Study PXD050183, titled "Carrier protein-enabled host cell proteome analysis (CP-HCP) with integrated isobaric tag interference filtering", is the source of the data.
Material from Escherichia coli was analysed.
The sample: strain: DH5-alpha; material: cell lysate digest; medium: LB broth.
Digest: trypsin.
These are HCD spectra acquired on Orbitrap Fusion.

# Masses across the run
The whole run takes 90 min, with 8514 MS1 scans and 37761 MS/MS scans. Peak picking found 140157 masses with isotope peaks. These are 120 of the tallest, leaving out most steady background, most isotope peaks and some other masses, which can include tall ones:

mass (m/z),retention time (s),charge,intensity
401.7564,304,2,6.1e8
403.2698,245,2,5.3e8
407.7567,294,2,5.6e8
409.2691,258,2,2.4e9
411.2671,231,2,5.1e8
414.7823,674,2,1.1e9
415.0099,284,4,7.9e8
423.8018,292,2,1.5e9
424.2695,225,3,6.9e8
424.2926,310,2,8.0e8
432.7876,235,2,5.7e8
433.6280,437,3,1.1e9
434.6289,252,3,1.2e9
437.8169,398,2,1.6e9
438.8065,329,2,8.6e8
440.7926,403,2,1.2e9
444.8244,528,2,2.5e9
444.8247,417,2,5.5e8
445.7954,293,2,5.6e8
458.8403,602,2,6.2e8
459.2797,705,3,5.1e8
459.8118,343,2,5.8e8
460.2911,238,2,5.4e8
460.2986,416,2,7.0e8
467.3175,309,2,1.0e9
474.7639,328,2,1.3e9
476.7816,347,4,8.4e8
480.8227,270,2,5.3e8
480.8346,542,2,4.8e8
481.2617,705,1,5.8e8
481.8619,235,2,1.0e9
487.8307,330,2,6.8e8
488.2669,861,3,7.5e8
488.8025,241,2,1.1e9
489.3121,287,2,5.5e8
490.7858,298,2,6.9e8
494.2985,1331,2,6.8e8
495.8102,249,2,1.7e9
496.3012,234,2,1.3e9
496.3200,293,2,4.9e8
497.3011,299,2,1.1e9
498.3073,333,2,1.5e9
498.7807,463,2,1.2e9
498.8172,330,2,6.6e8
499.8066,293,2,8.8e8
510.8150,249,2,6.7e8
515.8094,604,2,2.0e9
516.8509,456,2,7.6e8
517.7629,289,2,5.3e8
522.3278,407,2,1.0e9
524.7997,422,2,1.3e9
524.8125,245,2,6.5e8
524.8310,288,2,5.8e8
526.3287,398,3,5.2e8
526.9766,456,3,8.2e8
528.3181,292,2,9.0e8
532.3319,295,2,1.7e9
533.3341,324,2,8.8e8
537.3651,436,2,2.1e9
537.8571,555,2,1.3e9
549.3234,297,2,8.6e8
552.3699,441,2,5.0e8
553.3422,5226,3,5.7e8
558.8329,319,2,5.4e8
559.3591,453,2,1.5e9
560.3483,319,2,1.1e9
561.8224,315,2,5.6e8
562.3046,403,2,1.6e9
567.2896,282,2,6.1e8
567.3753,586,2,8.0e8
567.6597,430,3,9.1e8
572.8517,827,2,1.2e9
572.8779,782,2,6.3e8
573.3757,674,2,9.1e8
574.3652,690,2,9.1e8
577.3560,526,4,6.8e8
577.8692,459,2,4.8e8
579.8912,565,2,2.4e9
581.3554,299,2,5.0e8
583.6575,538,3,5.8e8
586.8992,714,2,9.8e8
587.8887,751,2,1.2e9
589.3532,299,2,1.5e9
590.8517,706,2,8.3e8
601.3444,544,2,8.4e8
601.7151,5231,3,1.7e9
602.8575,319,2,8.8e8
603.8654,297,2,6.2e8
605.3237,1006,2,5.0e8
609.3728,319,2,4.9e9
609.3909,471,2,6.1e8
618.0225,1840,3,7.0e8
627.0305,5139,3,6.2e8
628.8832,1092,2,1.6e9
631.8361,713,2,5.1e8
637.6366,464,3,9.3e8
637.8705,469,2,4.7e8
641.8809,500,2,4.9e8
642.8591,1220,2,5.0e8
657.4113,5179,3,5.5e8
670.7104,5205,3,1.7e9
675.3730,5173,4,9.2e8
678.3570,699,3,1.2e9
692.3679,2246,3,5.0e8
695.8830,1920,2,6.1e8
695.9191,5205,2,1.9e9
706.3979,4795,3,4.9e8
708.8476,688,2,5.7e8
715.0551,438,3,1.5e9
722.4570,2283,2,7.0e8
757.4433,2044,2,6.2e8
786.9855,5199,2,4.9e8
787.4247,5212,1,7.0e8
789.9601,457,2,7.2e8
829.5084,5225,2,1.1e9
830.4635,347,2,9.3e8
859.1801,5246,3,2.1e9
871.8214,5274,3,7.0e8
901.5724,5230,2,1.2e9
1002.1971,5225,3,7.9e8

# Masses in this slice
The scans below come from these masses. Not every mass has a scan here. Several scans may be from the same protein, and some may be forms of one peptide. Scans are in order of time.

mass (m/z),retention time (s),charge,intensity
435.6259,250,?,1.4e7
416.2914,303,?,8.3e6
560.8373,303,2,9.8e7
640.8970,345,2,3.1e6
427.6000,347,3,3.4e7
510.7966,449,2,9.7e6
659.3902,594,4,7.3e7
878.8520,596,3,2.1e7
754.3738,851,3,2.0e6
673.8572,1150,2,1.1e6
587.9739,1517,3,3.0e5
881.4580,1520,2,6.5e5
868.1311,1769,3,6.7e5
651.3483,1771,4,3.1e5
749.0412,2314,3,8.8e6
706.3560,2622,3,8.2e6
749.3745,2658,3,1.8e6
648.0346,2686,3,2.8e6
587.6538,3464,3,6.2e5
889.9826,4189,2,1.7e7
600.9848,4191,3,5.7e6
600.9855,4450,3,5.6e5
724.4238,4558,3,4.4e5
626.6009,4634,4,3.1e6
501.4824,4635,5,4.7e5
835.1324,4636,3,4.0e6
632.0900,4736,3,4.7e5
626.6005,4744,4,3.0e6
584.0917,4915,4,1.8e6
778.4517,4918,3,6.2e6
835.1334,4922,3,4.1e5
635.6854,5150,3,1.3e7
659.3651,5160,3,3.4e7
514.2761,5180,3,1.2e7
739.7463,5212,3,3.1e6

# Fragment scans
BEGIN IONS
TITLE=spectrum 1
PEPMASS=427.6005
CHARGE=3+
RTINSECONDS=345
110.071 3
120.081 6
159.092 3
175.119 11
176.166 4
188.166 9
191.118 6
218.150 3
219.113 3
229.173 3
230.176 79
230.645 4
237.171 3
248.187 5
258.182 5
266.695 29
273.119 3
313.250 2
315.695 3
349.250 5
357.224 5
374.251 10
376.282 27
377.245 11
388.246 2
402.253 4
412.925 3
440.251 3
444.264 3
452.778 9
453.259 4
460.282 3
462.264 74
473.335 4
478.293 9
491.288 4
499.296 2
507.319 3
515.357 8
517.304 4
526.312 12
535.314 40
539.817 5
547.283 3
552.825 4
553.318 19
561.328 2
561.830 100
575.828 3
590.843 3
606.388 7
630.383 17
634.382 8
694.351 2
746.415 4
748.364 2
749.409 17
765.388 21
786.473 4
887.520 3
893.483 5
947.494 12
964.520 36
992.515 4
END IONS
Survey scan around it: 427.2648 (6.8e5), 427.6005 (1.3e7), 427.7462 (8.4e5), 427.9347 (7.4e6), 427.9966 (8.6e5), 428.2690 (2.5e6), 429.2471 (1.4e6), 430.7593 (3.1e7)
Peptide matches:
#1 (tmt)-FTGVDRK(tmt) | confident, 99%
Fragment ions:
immonium F	120.081
y2-NH3++	258.182
y2++	266.695
y3-NH3++	315.695
a1	349.250
y1	376.282
b1	377.245
y5++	402.253
y6-NH3++	444.264
y6++	452.778
b6++	453.259
b2-H2O	460.282
b2	478.293
a3	507.319
y2-NH3	515.357
b3-H2O	517.304
b3	535.314
a4	606.388
y3-NH3	630.383
b4	634.382
b5	749.409
y5-NH3	786.473
y6-NH3	887.520

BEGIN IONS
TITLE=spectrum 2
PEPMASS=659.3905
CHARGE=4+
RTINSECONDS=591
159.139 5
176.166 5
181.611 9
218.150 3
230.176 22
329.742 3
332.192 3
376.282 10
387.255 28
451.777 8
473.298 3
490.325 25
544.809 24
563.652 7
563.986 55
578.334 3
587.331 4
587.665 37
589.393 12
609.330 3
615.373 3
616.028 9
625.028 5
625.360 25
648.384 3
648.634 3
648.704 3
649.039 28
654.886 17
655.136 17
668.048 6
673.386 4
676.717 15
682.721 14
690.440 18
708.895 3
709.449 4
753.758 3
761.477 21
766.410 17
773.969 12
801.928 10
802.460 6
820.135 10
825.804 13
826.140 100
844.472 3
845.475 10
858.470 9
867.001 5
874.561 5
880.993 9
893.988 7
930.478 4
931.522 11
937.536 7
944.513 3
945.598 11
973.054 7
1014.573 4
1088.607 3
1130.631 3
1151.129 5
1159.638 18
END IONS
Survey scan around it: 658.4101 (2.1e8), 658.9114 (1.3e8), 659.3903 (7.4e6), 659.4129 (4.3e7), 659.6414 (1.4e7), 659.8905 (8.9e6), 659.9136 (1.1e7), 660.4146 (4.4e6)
Peptide matches:
#1 (tmt)-AK(tmt)DEADEK(tmt)DAIATVNK(tmt) | confident, 99%
Fragment ions:
b2++	329.742
y1	376.282
b3++	387.255
b4++	451.777
int. K(tmt)D	473.298
y2	490.325
b6++	544.809
b9+++	563.986
y12+++	578.334
b10+++	587.665
y3	589.393
b7++	609.330
b11+++	625.360
b12+++	649.039
parent-H2O++++	654.886
parent-NH3++++	655.136
b13+++	682.721
y4	690.440
y9++	709.449
b15+++	753.758
y5	761.477
y10++	773.969
b9++	845.475
y12++	867.001
y6	874.561
b10++	880.993
y13++	931.522
b11++	937.536
y7	945.598
b12++	973.054
b13-H2O++	1014.573
b6	1088.607

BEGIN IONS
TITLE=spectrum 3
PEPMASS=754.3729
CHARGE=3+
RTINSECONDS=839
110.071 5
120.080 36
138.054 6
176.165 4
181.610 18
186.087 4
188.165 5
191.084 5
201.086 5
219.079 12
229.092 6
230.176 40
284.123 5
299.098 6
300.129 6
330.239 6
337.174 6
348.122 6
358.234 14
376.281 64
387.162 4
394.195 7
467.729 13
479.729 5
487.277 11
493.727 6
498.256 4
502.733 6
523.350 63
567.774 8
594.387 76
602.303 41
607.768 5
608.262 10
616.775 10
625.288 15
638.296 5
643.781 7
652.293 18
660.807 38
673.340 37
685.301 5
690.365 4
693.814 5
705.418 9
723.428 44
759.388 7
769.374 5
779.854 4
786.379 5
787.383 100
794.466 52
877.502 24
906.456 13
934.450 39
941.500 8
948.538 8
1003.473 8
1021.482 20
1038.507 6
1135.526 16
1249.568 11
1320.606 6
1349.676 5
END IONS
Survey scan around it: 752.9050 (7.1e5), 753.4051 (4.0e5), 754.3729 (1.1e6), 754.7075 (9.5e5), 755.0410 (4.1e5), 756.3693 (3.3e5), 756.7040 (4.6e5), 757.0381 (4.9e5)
Peptide matches:
#1 (tmt)-QEDANFSNNAM(ox)AEAFK(tmt) | confident, 99%
Fragment ions:
immonium F	120.080
int. AN	186.087
int. AM(ox)-CO	191.084
int. AE	201.086
int. AM(ox)	219.079
int. NN	229.092
int. NNA	300.129
a1	330.239
int. M(ox)AE	348.122
b1	358.234
y1	376.281
int. SNNA	387.162
b2	487.277
y7-NH3++	498.256
y2	523.350
y3	594.387
b3	602.303
b4	673.340
y4-H2O	705.418
y4	723.428
a5	759.388
b5-H2O	769.374
y12-NH3++	786.379
b5	787.383
y5	794.466
y6-CH4SO	877.502
a6	906.456
b6	934.450
y6	941.500
y7-CH4SO	948.538
b7-H2O	1003.473
b7	1021.482
b8	1135.526
b9	1249.568
b10	1320.606

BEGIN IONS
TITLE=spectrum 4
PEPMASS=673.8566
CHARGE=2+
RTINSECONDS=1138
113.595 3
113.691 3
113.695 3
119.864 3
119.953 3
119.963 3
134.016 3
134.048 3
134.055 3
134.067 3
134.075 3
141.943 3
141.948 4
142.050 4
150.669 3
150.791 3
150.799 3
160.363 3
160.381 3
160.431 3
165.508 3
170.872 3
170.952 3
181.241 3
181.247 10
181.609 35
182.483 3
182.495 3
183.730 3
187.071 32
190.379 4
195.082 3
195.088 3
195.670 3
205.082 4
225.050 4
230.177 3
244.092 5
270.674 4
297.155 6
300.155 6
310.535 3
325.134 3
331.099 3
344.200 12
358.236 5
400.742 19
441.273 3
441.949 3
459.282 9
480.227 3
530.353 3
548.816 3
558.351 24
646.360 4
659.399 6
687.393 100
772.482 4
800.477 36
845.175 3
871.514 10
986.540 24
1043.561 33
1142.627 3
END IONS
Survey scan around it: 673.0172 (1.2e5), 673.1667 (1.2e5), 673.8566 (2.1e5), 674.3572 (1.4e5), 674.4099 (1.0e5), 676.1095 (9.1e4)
Peptide matches:
#1 (tmt)-GATVELADGVEG | confident, 99%
Fragment ions:
y2-H2O	187.071
y2	205.082
int. ADG	244.092
int. LAD	300.155
b2	358.236
b3-H2O	441.273
b3	459.282
a4	530.353
b4	558.351
a5	659.399
b5	687.393
a6	772.482
b6	800.477
b7	871.514
b8	986.540
b9	1043.561
b10	1142.627

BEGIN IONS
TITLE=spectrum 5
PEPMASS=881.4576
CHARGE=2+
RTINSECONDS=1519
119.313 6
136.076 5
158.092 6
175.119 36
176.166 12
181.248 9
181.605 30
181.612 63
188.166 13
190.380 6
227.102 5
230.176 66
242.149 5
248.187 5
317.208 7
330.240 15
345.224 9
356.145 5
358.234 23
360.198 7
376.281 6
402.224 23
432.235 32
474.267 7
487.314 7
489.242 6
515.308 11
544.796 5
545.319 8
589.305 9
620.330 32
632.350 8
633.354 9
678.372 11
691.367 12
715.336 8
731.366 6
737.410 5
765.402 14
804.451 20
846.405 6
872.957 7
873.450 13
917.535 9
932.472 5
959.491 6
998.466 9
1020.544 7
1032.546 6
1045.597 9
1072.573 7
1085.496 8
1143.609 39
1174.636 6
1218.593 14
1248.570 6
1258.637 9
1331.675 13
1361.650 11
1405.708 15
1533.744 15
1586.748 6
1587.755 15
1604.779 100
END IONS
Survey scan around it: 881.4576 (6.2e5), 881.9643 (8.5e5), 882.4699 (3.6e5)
Peptide matches:
#1 (tmt)-SDISWNVAGEEAVR | confident, 99%
Fragment ions:
y1-NH3	158.092
y1	175.119
b1	317.208
y3	345.224
b2	432.235
y4	474.267
b3	545.319
b4	632.350
y7	731.366
b6	932.472
b13	1587.755

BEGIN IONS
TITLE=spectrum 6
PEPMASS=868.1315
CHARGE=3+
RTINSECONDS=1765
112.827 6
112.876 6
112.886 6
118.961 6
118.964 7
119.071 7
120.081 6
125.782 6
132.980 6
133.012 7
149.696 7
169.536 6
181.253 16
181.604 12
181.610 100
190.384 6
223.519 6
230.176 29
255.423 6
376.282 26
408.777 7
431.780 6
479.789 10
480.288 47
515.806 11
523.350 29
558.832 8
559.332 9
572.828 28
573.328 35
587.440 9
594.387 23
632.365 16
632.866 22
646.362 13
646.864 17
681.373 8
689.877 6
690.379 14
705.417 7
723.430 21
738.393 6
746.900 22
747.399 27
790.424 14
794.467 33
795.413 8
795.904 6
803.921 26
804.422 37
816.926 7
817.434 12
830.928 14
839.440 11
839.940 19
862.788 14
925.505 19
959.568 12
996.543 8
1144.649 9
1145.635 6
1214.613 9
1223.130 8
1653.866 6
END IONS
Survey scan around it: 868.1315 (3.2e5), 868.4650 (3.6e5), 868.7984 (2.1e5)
Against scan 3, this peptide measures about 341.28 Da heavier. Shared peaks include that scan's y1, y2, y3, y4 and y5.
Peptide matches:
#1 (tmt)-K(tmt)QEDANFSNNAMAEAFK(tmt) | confident, 99%
Fragment ions:
immonium F	120.081
y1	376.282
b4++	480.288
b5++	515.806
y2	523.350
b6++	572.828
b6++ isotope	573.328
b1	587.440
y3	594.387
b7++	646.362
b7++ isotope	646.864
b8-NH3++	681.373
b8++	689.877
y4-H2O	705.417
y4	723.430
b9-NH3++	738.393
b9++	746.900
b9++ isotope	747.399
y5	794.467
b10-NH3++	795.413
b10++	803.921
b10++ isotope	804.422
b11-NH3++	830.928
b11++	839.440
b11++ isotope	839.940
y6	925.505
b4	959.568
y7	996.543
b6	1144.649

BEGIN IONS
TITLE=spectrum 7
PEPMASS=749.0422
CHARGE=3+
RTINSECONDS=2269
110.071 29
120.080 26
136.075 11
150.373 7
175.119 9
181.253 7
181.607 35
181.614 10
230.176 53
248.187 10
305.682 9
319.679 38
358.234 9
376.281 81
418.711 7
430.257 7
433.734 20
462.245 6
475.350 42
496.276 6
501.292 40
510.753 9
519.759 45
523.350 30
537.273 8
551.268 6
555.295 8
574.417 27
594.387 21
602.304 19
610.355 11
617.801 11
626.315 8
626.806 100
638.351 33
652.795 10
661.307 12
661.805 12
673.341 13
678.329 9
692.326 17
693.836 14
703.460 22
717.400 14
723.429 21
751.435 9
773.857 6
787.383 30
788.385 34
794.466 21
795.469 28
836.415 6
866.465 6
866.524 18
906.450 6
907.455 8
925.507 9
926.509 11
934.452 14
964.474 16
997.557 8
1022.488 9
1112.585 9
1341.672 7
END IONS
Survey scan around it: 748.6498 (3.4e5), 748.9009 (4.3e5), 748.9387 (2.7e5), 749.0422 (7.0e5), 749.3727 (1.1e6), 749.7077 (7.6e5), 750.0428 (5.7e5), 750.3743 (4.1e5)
Against scan 3, this peptide measures about 15.99 Da lighter. Recurring here: that scan's b4, b5, b6, y1, y2, y3, y4 and y5. Shifted by that mass: scan 3's y6 to 925.507.
Peptide matches:
#1 (tmt)-QEDANFSNNAMAEAFK(tmt) | confident, 99%
Fragment ions:
immonium F	120.080
b1	358.234
y1	376.281
y2	523.350
y3	594.387
b3	602.304
b4	673.341
y4	723.429
b5	787.383
y5	794.466
y6	925.507
b6	934.452

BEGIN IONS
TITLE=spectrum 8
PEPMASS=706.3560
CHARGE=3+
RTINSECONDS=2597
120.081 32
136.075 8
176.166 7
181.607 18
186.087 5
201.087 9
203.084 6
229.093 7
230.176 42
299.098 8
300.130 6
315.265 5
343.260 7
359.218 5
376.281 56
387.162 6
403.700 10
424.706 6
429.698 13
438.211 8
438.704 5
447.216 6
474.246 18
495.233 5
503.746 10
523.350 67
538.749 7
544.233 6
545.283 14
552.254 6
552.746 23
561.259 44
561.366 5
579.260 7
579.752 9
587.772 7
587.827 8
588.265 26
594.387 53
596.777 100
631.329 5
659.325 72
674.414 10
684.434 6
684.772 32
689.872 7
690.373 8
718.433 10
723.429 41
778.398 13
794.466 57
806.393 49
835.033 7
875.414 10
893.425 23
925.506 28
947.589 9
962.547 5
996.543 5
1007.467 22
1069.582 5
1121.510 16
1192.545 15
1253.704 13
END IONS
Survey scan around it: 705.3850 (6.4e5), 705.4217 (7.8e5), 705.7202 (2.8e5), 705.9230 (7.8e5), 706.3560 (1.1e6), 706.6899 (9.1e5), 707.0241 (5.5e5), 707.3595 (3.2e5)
Compared with scan 7, the neutral mass is about 128.06 Da lighter. Shared peaks include scan 7's y1, y2, y3, y4, y5 and y6. Shifted by that mass: scan 7's b3 to 474.246 (b2 here), b4 to 545.283 (b3 here), b5 to 659.325 (b4 here), b6 to 806.393 (b5 here).
Peptide matches:
#1 (tmt)-EDANFSNNAMAEAFK(tmt) | confident, 99%
Fragment ions:
immonium F	120.081
int. AN	186.087
int. AE	201.087
int. AM	203.084
int. NN	229.093
int. NNA	300.130
b1	359.218
y1	376.281
int. SNNA	387.162
b2	474.246
y2	523.350
b3	545.283
y3	594.387
a4	631.329
b4	659.325
y4	723.429
a5	778.398
y5	794.466
b5	806.393
b6-H2O	875.414
b6	893.425
y6	925.506
y7	996.543
b7	1007.467
b8	1121.510
b9	1192.545

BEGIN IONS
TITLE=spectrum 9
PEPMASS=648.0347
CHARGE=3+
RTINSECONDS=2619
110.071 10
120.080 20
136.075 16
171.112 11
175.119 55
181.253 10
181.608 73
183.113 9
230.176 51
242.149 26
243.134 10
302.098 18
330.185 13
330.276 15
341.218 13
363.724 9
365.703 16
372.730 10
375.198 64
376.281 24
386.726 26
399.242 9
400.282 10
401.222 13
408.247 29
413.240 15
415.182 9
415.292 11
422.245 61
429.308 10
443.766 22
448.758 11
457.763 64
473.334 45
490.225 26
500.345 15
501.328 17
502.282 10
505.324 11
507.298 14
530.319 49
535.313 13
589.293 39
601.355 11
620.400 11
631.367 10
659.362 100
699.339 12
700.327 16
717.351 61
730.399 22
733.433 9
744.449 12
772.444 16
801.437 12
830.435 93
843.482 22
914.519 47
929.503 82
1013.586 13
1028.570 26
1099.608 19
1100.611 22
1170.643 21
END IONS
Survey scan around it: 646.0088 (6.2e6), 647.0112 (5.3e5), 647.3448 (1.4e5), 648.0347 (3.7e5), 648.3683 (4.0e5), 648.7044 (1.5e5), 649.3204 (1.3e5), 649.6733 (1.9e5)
Peptide matches:
#1 K(tmt)GDEIAAVVLQVDAER | confident, 98%
Fragment ions:
int. AV	171.112
y1	175.119
int. LQ	242.149
int. EI	243.134
int. GDE	302.098
b4++	330.185
a1	330.276
int. VLQ	341.218
y3	375.198
b5++	386.726
b6-H2O++	413.240
int. GDEI	415.182
b2	415.292
b6++	422.245
b7-H2O++	448.758
b7++	457.763
y4	490.225
b8++	507.298
b3	530.319
y5	589.293
a4	631.367
b4	659.362
y6-H2O	699.339
y6-NH3	700.327
y6	717.351
a5	744.449
b5	772.444
y7	830.435
b6	843.482
b7	914.519
y8	929.503
b8	1013.586
y9	1028.570
y10	1099.608
y10 isotope	1100.611
y11	1170.643

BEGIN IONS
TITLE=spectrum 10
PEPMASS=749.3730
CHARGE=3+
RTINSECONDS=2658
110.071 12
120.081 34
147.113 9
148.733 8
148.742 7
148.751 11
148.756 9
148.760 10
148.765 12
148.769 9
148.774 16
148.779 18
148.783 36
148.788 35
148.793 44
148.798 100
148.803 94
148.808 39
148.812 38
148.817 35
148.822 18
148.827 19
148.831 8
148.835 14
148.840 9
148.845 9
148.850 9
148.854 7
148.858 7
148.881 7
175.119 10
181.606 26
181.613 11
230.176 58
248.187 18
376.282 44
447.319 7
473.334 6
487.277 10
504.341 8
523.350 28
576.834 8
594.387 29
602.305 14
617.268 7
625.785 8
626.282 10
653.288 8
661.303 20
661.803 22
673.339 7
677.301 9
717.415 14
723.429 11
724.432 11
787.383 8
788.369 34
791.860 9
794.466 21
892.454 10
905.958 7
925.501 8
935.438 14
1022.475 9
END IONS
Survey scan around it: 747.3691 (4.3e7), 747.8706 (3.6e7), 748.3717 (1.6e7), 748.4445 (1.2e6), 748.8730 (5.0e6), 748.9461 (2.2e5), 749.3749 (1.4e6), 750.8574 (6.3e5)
Relative to scan 7, the neutral mass is about 0.99 Da heavier. Shared peaks include scan 7's b3, b4, y1, y2, y3, y4, y5 and y6. Moved by the same mass: scan 7's b5 to 788.369, b6 to 935.438.
Peptide matches:
#1 (tmt)-QEDAN(deam)FSNNAMAEAFK(tmt) | confident, 98%
Fragment ions:
immonium F	120.081
y1	376.282
b2	487.277
y2	523.350
y3	594.387
b3	602.305
b4	673.339
y4	723.429
y12++	787.383
b5	788.369
y5	794.466
y6	925.501
b6	935.438
b7	1022.475

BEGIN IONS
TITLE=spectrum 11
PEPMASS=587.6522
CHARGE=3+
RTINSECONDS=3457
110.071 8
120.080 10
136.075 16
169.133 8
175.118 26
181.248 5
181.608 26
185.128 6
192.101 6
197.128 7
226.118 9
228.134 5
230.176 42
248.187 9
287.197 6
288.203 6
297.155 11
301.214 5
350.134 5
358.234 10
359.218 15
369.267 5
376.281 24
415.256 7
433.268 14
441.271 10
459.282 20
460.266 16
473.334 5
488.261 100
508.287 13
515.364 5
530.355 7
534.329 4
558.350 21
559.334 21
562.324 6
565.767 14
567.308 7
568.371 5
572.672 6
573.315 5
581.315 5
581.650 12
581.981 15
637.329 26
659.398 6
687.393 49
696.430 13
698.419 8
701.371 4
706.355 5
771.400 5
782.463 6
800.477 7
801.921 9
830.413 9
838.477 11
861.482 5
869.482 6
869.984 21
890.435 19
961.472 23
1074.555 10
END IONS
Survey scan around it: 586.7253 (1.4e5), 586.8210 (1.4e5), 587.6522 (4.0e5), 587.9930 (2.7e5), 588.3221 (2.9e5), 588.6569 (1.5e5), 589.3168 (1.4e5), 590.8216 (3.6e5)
Compared with scan 4, this peptide measures about 414.24 Da heavier. The peaks in common include scan 4's b3, b4, b5 and b6.
Peptide matches:
#1 (tmt)-GATVELAD(-h2o)GVEGYLR | probable, 85%
Fragment ions:
immonium Y	136.075
y1	175.118
y2	288.203
int. EGY	350.134
b3-H2O	441.271
b3	459.282
y4	508.287
b4	558.350
parent-H2O+++	581.650
parent-NH3+++	581.981
y5	637.329
b5	687.393
b6-H2O	782.463
b6	800.477
y8	890.435
y9	961.472
y10	1074.555

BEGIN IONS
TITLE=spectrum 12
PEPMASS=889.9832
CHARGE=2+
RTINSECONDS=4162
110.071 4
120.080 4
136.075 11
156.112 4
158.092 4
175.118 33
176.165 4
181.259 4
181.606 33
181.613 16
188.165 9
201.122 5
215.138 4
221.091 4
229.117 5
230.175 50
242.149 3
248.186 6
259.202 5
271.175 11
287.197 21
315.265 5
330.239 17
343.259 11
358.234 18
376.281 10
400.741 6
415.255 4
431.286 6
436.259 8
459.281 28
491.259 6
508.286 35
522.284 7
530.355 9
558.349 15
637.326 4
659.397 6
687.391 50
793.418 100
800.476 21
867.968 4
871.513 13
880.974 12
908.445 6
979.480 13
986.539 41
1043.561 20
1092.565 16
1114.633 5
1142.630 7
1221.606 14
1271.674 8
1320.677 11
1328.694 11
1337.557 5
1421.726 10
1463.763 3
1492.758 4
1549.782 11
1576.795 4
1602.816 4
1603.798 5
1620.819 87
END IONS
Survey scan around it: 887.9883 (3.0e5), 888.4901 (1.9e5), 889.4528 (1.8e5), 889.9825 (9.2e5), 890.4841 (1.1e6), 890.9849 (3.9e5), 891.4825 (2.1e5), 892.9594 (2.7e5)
Compared with scan 11, the neutral mass is about 18.02 Da heavier. Shared peaks include that scan's b3, b4, b5, b6, y1, y4 and y5. Moved by the same mass: that scan's y8 to 908.445, y9 to 979.480, y10 to 1092.565.
Peptide matches:
#1 (tmt)-GATVELADGVEGYLR | confident, 99%
Fragment ions:
immonium Y	136.075
y1-NH3	158.092
y1	175.118
int. TV	201.122
int. GY	221.091
int. VE	229.117
a1	259.202
y2-NH3	271.175
b1	287.197
a2	330.239
b2	358.234
a3	431.286
b3	459.281
y4-NH3	491.259
y4	508.286
a4	530.355
b4	558.349
y5	637.326
a5	659.397
b5	687.391
y7	793.418
b6	800.476
b7	871.513
parent-H2O++	880.974
y8	908.445
y9	979.480
b8	986.539
b9	1043.561
y10	1092.565
a10	1114.633
b10	1142.630
y11	1221.606
b11	1271.674
y12	1320.677
b12	1328.694
y13	1421.726
y14	1492.758

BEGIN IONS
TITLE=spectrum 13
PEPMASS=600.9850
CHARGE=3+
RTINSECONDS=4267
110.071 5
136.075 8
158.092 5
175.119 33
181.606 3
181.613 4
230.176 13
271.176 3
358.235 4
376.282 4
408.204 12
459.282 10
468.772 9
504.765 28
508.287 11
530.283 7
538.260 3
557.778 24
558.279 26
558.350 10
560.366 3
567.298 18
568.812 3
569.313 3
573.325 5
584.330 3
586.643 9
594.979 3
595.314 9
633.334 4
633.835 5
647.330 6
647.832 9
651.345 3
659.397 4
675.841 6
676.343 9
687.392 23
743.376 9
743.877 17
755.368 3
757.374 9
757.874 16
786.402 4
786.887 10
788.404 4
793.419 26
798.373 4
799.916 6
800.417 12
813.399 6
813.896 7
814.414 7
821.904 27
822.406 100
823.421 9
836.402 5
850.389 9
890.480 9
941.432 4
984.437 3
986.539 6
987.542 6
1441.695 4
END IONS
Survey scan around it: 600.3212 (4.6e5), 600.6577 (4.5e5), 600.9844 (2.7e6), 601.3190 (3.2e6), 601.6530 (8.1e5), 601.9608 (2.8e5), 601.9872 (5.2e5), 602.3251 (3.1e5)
Against scan 12, this peptide measures about 21.98 Da heavier. The peaks in common include that scan's b4, b5, y1, y4 and y7.
Peptide matches:
#1 (tmt)-GATVELADGVEGYLR + a sodium ion in place of a proton (+21.982 Da) (site open) | probable, 90%
Fragment ions:
immonium Y	136.075
y1-NH3	158.092
y1	175.119
y2-NH3	271.176
y4	508.287
y10++	557.778
y10++ isotope	558.279
b4	558.350
parent-H2O+++	594.979
b5	687.392
y14++	757.874
y7	793.419
y9-NH3	984.437

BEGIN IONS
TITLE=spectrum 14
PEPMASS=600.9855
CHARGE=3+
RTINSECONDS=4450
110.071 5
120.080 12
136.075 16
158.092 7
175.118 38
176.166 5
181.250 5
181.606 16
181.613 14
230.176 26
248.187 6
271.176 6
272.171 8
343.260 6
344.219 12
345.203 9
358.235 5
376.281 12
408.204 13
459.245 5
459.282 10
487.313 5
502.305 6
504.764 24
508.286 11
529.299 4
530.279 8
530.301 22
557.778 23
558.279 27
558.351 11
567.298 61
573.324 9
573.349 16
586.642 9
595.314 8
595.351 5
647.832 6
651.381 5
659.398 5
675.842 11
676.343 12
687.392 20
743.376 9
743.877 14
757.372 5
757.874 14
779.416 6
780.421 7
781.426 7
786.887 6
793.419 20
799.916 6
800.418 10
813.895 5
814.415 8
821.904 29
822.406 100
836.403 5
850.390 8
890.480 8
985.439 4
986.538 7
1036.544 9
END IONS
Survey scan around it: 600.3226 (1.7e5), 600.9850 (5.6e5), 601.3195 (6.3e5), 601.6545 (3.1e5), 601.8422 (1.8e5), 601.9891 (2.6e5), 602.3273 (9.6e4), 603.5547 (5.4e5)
Same precursor as scan 13, but 3 min later. The peaks in common include scan 13's b4, b5, y1, y4, y7, y10++ and y14++.
Peptide matches:
#1 (tmt)-GATVELADGVEGYLR, carrying a sodium ion in place of a proton (+21.982 Da) at an undetermined site | probable, 90%
Fragment ions:
immonium Y	136.075
y1-NH3	158.092
y1	175.118
y2-NH3	271.176
b3	459.282
y4	508.286
y10++	557.778
y10++ isotope	558.279
b4	558.351
parent-NH3+++	595.314
b5	687.392
y14++	757.874
y7	793.419

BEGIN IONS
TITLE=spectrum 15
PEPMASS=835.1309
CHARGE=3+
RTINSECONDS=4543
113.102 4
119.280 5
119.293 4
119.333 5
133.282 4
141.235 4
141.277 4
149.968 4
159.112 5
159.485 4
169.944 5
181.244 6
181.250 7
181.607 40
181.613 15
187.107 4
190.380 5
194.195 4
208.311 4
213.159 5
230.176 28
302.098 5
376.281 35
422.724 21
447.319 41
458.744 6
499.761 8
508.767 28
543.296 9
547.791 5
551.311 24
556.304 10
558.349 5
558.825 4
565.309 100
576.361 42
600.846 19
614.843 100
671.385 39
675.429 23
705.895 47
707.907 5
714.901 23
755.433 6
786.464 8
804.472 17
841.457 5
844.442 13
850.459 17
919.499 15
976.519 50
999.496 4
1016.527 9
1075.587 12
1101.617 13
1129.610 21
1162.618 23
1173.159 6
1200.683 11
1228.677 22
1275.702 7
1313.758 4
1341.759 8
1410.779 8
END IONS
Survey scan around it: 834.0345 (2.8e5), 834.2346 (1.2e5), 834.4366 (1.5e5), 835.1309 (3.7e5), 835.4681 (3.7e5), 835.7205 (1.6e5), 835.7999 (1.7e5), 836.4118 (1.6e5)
Peptide matches:
#1 (tmt)-DRVEDATLVLSVGDEVEAK(tmt) | confident, 99%
Fragment ions:
int. SV-CO	159.112
int. SV	187.107
int. LV	213.159
int. GDE	302.098
y1	376.281
b5++	422.724
y2	447.319
b7-H2O++	499.761
b7++	508.767
b8-H2O++	556.304
y3-H2O	558.349
b8++	565.309
y3	576.361
b9++	614.843
b10++	671.385
y4	675.429
b11-H2O++	705.895
b11++	714.901
b12-H2O++	755.433
y5-H2O	786.464
y5	804.472
b14-H2O++	841.457
b5	844.442
b14++	850.459
y6	919.499
y7	976.519
b7-NH3	999.496
b7	1016.527
y8	1075.587
a8	1101.617
b8	1129.610
y9	1162.618
a9	1200.683
b9	1228.677
y10	1275.702
b10	1341.759
b11-H2O	1410.779

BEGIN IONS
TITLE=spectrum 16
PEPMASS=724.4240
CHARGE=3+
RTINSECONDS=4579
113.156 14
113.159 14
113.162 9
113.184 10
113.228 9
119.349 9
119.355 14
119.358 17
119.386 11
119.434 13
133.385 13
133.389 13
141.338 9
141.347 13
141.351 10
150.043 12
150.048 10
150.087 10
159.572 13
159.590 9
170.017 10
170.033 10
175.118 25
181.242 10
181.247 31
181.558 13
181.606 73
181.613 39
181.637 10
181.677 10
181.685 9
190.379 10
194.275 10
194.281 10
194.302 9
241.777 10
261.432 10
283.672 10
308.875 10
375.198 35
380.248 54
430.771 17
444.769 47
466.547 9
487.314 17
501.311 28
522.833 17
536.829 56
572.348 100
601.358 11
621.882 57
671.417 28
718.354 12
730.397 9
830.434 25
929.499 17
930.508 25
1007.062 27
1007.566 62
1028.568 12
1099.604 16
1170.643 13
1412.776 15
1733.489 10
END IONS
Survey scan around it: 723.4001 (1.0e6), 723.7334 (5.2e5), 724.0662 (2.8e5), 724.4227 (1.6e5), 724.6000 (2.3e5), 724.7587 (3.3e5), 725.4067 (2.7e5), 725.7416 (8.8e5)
Relative to scan 9, the neutral mass is about 229.17 Da heavier. The peaks in common include scan 9's y1, y3, y7, y8, y9, y10 and y11. Shifted by that mass, divided by the ion's charge: that scan's b4++ to 444.769, b5++ to 501.311, b6++ to 536.829, b7++ to 572.348, b8++ to 621.882.
Peptide matches:
#1 (tmt)-K(tmt)GDEIAAVVLQVDAER | confident, 99%
Fragment ions:
y1	175.118
y3	375.198
b3++	380.248
b4++	444.769
b5++	501.311
b6++	536.829
b7++	572.348
b8++	621.882
b9++	671.417
y7	830.434
y8	929.499
y9	1028.568
y10	1099.604
y11	1170.643
y13	1412.776

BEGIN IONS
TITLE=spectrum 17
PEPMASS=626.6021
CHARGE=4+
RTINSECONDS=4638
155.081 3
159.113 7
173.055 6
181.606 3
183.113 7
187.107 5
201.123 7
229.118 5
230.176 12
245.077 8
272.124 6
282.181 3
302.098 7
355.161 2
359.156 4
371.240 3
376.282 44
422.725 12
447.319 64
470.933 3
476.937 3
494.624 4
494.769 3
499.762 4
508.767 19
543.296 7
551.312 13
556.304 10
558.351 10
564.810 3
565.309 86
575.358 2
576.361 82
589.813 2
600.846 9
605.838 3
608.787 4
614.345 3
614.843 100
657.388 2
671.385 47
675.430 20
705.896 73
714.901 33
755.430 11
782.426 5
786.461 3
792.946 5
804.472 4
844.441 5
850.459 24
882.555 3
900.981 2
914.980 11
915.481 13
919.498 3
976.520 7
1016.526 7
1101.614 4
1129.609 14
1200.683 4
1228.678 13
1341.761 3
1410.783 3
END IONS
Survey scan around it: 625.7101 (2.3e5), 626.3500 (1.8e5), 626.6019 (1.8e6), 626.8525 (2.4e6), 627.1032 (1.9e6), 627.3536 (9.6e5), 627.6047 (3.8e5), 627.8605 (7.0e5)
Same neutral mass as scan 15, at another charge, but 2 min later. The peaks in common include scan 15's b14++, y1, y2, y3, y4, y5, y6 and y7.
Peptide matches:
#1 (tmt)-DRVEDATLVLSVGDEVEAK(tmt) | confident, 99%
Fragment ions:
int. SV-CO	159.113
int. GD	173.055
int. LS-H2O	183.113
int. SV	187.107
int. LS	201.123
int. VE	229.118
int. ED	245.077
int. VGD	272.124
int. GDE	302.098
int. SVGD	359.156
y1	376.282
b5++	422.725
y2	447.319
b7-H2O++	499.762
b7++	508.767
b8-H2O++	556.304
y3-H2O	558.351
b8++	565.309
y3	576.361
b9-H2O++	605.838
b9++	614.843
b10++	671.385
y4	675.430
b11-H2O++	705.896
b11++	714.901
b12-H2O++	755.430
y5-H2O	786.461
b13++	792.946
y5	804.472
b5	844.441
b14++	850.459
b15++	914.980
b6	915.481
y6	919.498
y7	976.520
b7	1016.526
a8	1101.614
b8	1129.609
a9	1200.683
b9	1228.678
b10	1341.761
b11-H2O	1410.783

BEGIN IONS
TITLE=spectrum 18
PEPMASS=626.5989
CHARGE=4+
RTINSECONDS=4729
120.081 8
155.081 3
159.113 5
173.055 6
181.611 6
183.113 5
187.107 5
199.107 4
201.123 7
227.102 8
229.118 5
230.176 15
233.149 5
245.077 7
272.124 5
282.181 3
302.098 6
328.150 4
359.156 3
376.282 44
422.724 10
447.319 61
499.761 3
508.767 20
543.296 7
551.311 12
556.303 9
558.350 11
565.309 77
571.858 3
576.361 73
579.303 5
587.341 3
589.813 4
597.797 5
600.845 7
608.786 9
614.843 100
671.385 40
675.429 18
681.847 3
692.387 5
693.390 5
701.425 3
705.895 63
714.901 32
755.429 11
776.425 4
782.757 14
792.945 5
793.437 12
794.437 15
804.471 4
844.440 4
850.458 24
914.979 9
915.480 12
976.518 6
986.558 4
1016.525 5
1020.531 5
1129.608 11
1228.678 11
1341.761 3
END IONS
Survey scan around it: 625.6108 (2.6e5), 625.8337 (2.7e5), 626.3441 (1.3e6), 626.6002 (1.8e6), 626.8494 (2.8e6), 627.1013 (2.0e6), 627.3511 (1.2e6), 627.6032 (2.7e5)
The same neutral mass as scan 15, in a different charge state, but 3 min later. Recurring here: that scan's b11++, b14++, y1, y2, y3, y4, y5 and y7.
Peptide matches:
#1 (tmt)-DRVEDATLVLSVGDEVEAK(tmt) | confident, 99%
Fragment ions:
int. SV-CO	159.113
int. GD	173.055
int. LS-H2O	183.113
int. SV	187.107
int. LS	201.123
int. VE	229.118
int. ED	245.077
int. VGD	272.124
int. GDE	302.098
int. SVGD	359.156
y1	376.282
b5++	422.724
y2	447.319
b7-H2O++	499.761
b7++	508.767
b8-H2O++	556.303
y3-H2O	558.350
b8++	565.309
y3	576.361
b9++	614.843
b10++	671.385
y4	675.429
b11-H2O++	705.895
b11++	714.901
b12-H2O++	755.429
b13++	792.945
y5	804.471
b5	844.440
b14++	850.458
b15++	914.979
b6	915.480
y7	976.518
b7	1016.525
b17-NH3++	1020.531
b8	1129.608
b9	1228.678
b10	1341.761

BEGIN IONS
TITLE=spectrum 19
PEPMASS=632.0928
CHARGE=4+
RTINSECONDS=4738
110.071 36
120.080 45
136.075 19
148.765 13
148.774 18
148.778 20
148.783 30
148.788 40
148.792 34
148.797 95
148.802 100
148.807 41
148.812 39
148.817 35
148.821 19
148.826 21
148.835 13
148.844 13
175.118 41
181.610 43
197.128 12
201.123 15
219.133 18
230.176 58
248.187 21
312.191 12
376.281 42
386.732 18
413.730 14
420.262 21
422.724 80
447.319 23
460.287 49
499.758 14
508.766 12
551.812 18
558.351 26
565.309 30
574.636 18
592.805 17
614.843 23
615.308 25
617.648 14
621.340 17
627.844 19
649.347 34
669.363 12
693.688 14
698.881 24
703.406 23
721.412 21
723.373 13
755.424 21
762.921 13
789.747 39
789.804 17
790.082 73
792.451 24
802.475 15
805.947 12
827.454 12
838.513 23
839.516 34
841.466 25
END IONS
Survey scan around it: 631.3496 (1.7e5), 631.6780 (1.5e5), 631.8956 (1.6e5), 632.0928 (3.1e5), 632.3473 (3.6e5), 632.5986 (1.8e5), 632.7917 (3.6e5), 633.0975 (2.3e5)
Relative to scan 17, this peptide measures about 21.96 Da heavier. Shared peaks include scan 17's b5++, b7++, b8++, b9++, y1 and y2.
Peptide matches:
#1 (tmt)-DRVEDATLVLSVGDEVEAK(tmt), carrying a sodium ion in place of a proton (+21.982 Da) at an undetermined site | probable, 90%
Fragment ions:
y1	376.281
y5++	413.730
b5++	422.724
y2	447.319
y7++	499.758
b7++	508.766
y3-H2O	558.351
b8++	565.309
y9++	592.805
b9++	614.843
parent-NH3++++	627.844
y10++	649.347
y11++	698.881
y12++	755.424
y13++	805.947
y14++	841.466

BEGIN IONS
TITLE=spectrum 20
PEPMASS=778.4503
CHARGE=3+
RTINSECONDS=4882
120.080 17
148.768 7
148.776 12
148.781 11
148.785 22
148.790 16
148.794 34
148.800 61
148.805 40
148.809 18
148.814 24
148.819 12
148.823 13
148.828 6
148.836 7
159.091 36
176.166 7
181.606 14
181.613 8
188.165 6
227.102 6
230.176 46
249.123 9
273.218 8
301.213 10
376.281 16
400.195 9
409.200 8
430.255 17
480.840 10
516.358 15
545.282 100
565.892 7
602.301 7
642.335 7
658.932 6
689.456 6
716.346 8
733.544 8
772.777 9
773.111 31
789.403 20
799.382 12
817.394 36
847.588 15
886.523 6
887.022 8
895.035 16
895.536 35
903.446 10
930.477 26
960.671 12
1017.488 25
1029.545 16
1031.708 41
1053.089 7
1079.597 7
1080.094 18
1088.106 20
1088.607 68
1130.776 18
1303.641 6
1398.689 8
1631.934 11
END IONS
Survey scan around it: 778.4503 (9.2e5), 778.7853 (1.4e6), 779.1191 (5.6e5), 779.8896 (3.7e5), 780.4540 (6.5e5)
Peptide matches:
#1 (tmt)-AEDPFNNWVALNK(tmt)K(tmt) | confident, 99%
Fragment ions:
immonium F	120.080
immonium W	159.091
a1	273.218
b1	301.213
y1	376.281
b2	430.255
y4++	480.840
y5++	516.358
b3	545.282
y6++	565.892
b4	642.335
y7++	658.932
y2	733.544
parent-NH3+++	772.777
b5	789.403
y3	847.588
y11-NH3++	886.523
y11-NH3++ isotope	887.022
y11++	895.035
b6	903.446
y4	960.671
b7	1017.488
y5	1031.708
y6	1130.776

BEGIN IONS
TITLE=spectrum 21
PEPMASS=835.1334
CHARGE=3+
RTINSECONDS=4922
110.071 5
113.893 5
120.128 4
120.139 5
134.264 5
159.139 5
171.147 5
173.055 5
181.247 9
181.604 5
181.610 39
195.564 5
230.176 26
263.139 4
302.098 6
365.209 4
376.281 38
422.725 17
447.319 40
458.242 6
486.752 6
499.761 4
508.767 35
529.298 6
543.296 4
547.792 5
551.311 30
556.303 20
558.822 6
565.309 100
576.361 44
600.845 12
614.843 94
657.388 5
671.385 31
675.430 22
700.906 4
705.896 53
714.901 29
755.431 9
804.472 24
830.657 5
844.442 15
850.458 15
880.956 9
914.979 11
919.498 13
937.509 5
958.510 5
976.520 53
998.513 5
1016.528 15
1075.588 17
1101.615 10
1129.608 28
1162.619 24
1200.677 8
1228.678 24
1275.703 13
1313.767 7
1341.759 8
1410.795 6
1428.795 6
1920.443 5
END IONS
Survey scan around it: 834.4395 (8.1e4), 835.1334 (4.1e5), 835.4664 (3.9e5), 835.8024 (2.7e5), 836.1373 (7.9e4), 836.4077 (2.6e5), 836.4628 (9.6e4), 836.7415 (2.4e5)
The same neutral mass as scan 17, in a different charge state, but 5 min later. Recurring here: scan 17's b15++, y1, y2, y3, y4, y5, y6 and y7.
Peptide matches:
#1 (tmt)-DRVEDATLVLSVGDEVEAK(tmt) | confident, 99%
Fragment ions:
int. GD	173.055
int. GDE	302.098
b4++	365.209
y1	376.281
b5++	422.725
y2	447.319
b6++	458.242
b7-H2O++	499.761
b7++	508.767
y8-H2O++	529.298
b8-H2O++	556.303
b8++	565.309
y3	576.361
b9++	614.843
b10++	671.385
y4	675.430
b11-H2O++	705.896
b11++	714.901
b12-H2O++	755.431
y5	804.472
b5	844.442
b14++	850.458
b15++	914.979
y6	919.498
y7-H2O	958.510
y7	976.520
b7-H2O	998.513
b7	1016.528
y8	1075.588
a8	1101.615
b8	1129.608
y9	1162.619
a9	1200.677
b9	1228.678
y10	1275.703
a10	1313.767
b10	1341.759
b11-H2O	1410.795
b11	1428.795

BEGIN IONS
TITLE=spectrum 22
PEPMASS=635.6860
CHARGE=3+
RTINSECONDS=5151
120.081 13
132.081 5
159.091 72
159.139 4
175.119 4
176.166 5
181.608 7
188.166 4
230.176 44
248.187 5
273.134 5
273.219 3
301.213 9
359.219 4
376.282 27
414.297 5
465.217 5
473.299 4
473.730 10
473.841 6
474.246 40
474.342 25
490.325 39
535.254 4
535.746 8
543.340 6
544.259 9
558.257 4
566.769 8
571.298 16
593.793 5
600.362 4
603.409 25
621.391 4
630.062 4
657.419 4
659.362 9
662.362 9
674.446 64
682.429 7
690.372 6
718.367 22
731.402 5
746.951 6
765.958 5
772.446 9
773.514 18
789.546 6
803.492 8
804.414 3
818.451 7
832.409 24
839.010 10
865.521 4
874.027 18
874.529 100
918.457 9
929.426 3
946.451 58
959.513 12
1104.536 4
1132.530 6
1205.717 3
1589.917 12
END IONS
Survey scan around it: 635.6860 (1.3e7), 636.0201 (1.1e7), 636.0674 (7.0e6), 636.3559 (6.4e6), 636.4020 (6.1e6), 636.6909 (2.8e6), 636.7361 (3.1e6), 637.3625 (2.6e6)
Peptide matches:
#1 (tmt)-EDPFNNWVALNK(tmt) | confident, 99%
Fragment ions:
immonium F	120.081
immonium W	159.091
b1	359.219
y1	376.282
y2-NH3	473.299
b2	474.246
y2	490.325
b3	571.298
y3	603.409
y4-NH3	657.419
y9-NH3++	659.362
y4	674.446
a4	690.372
b4	718.367
y5	773.514
a5	804.414
b5	832.409
a6	918.457
b6-NH3	929.426
b6	946.451
a7	1104.536
b7	1132.530

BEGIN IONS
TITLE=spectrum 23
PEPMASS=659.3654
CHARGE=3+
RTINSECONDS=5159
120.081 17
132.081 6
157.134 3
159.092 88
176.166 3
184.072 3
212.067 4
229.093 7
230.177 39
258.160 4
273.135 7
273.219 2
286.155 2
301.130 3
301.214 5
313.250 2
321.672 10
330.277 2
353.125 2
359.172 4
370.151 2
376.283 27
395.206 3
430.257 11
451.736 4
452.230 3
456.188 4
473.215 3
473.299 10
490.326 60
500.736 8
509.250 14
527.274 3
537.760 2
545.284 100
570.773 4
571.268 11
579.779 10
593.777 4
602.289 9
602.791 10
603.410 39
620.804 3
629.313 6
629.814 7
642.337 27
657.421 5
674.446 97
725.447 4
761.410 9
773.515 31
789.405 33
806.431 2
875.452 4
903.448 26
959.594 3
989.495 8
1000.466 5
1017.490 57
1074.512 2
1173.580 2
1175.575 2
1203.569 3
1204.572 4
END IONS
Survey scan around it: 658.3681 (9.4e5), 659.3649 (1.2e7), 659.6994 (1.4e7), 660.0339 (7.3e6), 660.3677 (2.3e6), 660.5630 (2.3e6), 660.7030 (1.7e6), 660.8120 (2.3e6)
Relative to scan 22, the neutral mass is about 71.04 Da heavier. Recurring here: scan 22's y1, y2, y3, y4 and y5. Shifted by that mass: that scan's b1 to 430.257 (b2 here), b2 to 545.284 (b3 here), b3 to 642.337 (b4 here), b4 to 789.405 (b5 here), b5 to 903.448 (b6 here).
Peptide matches:
#1 (tmt)-AEDPFNNWVALNK(tmt) | confident, 99%
Fragment ions:
immonium F	120.081
immonium W	159.092
int. NN	229.093
int. WV-CO	258.160
int. NW-CO	273.135
a1	273.219
int. WV	286.155
int. NW	301.130
b1	301.214
int. PFN	359.172
y1	376.283
b2	430.257
y2-NH3	473.299
y2	490.326
b3-H2O	527.274
b3	545.284
y3	603.410
b4	642.337
y4-NH3	657.421
y4	674.446
a5	761.410
y5	773.515
b5	789.405
a6	875.452
b6	903.448
y6	959.594
a7	989.495
b7-NH3	1000.466
b7	1017.490
a8	1175.575
b8	1203.569
b8 isotope	1204.572

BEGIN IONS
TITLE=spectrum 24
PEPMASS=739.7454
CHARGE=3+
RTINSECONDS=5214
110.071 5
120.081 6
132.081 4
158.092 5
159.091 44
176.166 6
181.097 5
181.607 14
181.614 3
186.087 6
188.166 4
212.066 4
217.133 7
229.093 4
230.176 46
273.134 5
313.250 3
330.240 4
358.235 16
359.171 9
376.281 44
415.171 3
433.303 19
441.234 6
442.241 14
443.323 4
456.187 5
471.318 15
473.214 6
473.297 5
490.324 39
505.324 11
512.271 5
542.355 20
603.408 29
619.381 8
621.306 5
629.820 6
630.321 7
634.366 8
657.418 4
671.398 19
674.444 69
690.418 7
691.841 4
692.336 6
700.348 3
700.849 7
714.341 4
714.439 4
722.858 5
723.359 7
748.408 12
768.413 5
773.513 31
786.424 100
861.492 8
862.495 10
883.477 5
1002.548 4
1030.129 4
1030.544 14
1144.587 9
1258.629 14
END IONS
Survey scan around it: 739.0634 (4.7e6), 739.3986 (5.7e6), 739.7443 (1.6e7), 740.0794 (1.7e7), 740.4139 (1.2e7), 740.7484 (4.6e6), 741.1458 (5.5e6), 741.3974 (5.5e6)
Against scan 23, this peptide measures about 241.14 Da heavier. Shared peaks include scan 23's y1, y2, y3, y4 and y5. Shifted by that mass: that scan's b1 to 542.355 (b3 here), b2 to 671.398 (b4 here), b3 to 786.424 (b5 here), b4 to 883.477 (b6 here), b5 to 1030.544 (b7 here).
Peptide matches:
#1 (tmt)-QLAEDPFNNWVALNK(tmt) | confident, 99%
Fragment ions:
immonium F	120.081
immonium W	159.091
int. NN	229.093
a1	330.240
b1	358.235
y1	376.281
a2	443.323
b2	471.318
y2-NH3	473.297
y2	490.324
b3	542.355
y3	603.408
y4-NH3	657.418
b4	671.398
y4	674.444
b5-H2O	768.413
y5	773.513
b5	786.424
b6	883.477
a7	1002.548
b7	1030.544
b8	1144.587
b9	1258.629

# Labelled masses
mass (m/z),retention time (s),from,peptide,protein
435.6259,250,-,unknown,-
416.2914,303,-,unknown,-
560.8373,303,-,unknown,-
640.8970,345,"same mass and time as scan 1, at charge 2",(tmt)-FTGVDRK(tmt),rpsA
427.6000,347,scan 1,(tmt)-FTGVDRK(tmt),rpsA
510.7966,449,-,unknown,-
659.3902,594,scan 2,(tmt)-AK(tmt)DEADEK(tmt)DAIATVNK(tmt),rpsA
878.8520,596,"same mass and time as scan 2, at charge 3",(tmt)-AK(tmt)DEADEK(tmt)DAIATVNK(tmt),rpsA
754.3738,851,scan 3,(tmt)-QEDANFSNNAM(ox)AEAFK(tmt),rpsA
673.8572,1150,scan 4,(tmt)-GATVELADGVEG,rpsA
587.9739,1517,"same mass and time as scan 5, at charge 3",(tmt)-SDISWNVAGEEAVR,rpsA
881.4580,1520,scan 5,(tmt)-SDISWNVAGEEAVR,rpsA
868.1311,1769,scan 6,(tmt)-K(tmt)QEDANFSNNAMAEAFK(tmt),rpsA
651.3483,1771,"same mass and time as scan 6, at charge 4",(tmt)-K(tmt)QEDANFSNNAMAEAFK(tmt),rpsA
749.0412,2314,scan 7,(tmt)-QEDANFSNNAMAEAFK(tmt),rpsA
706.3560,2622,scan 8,(tmt)-EDANFSNNAMAEAFK(tmt),rpsA
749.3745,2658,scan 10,(tmt)-QEDAN(deam)FSNNAMAEAFK(tmt),rpsA
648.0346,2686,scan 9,K(tmt)GDEIAAVVLQVDAER,rpsA
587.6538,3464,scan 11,(tmt)-GATVELAD(-h2o)GVEGYLR,rpsA
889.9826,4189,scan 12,(tmt)-GATVELADGVEGYLR,rpsA
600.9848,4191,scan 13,(tmt)-GATVELADGVEGYLR with a sodium ion in place of a proton (+21.982 Da); the site is not settled,rpsA
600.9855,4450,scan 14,(tmt)-GATVELADGVEGYLR with a sodium ion in place of a proton (+21.982 Da); the site is not settled,rpsA
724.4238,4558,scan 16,(tmt)-K(tmt)GDEIAAVVLQVDAER,rpsA
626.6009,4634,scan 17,(tmt)-DRVEDATLVLSVGDEVEAK(tmt),rpsA
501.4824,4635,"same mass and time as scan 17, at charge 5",(tmt)-DRVEDATLVLSVGDEVEAK(tmt),rpsA
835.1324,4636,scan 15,(tmt)-DRVEDATLVLSVGDEVEAK(tmt),rpsA
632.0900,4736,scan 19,(tmt)-DRVEDATLVLSVGDEVEAK(tmt) + a sodium ion in place of a proton (+21.982 Da) (site open),rpsA
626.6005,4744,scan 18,(tmt)-DRVEDATLVLSVGDEVEAK(tmt),rpsA
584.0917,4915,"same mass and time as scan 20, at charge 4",(tmt)-AEDPFNNWVALNK(tmt)K(tmt),rpsA
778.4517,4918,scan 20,(tmt)-AEDPFNNWVALNK(tmt)K(tmt),rpsA
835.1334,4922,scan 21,(tmt)-DRVEDATLVLSVGDEVEAK(tmt),rpsA
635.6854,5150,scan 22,(tmt)-EDPFNNWVALNK(tmt),rpsA
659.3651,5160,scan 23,(tmt)-AEDPFNNWVALNK(tmt),rpsA
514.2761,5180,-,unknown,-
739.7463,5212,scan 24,(tmt)-QLAEDPFNNWVALNK(tmt),rpsA

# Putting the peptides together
- Scans 1, 2, 3, 4, 5, 6, 7, 8, 9, 10, 11, 12, 13, 14, 15, 16, 17, 18, 19, 20, 21, 22, 23 and 24: 14 peptides of Small ribosomal subunit protein bS1 (rpsA, P0AG69). These scans cover residues 394-407, 411-426, 435-450, 465-479, 486-511 and 521-552 of its 557 residues.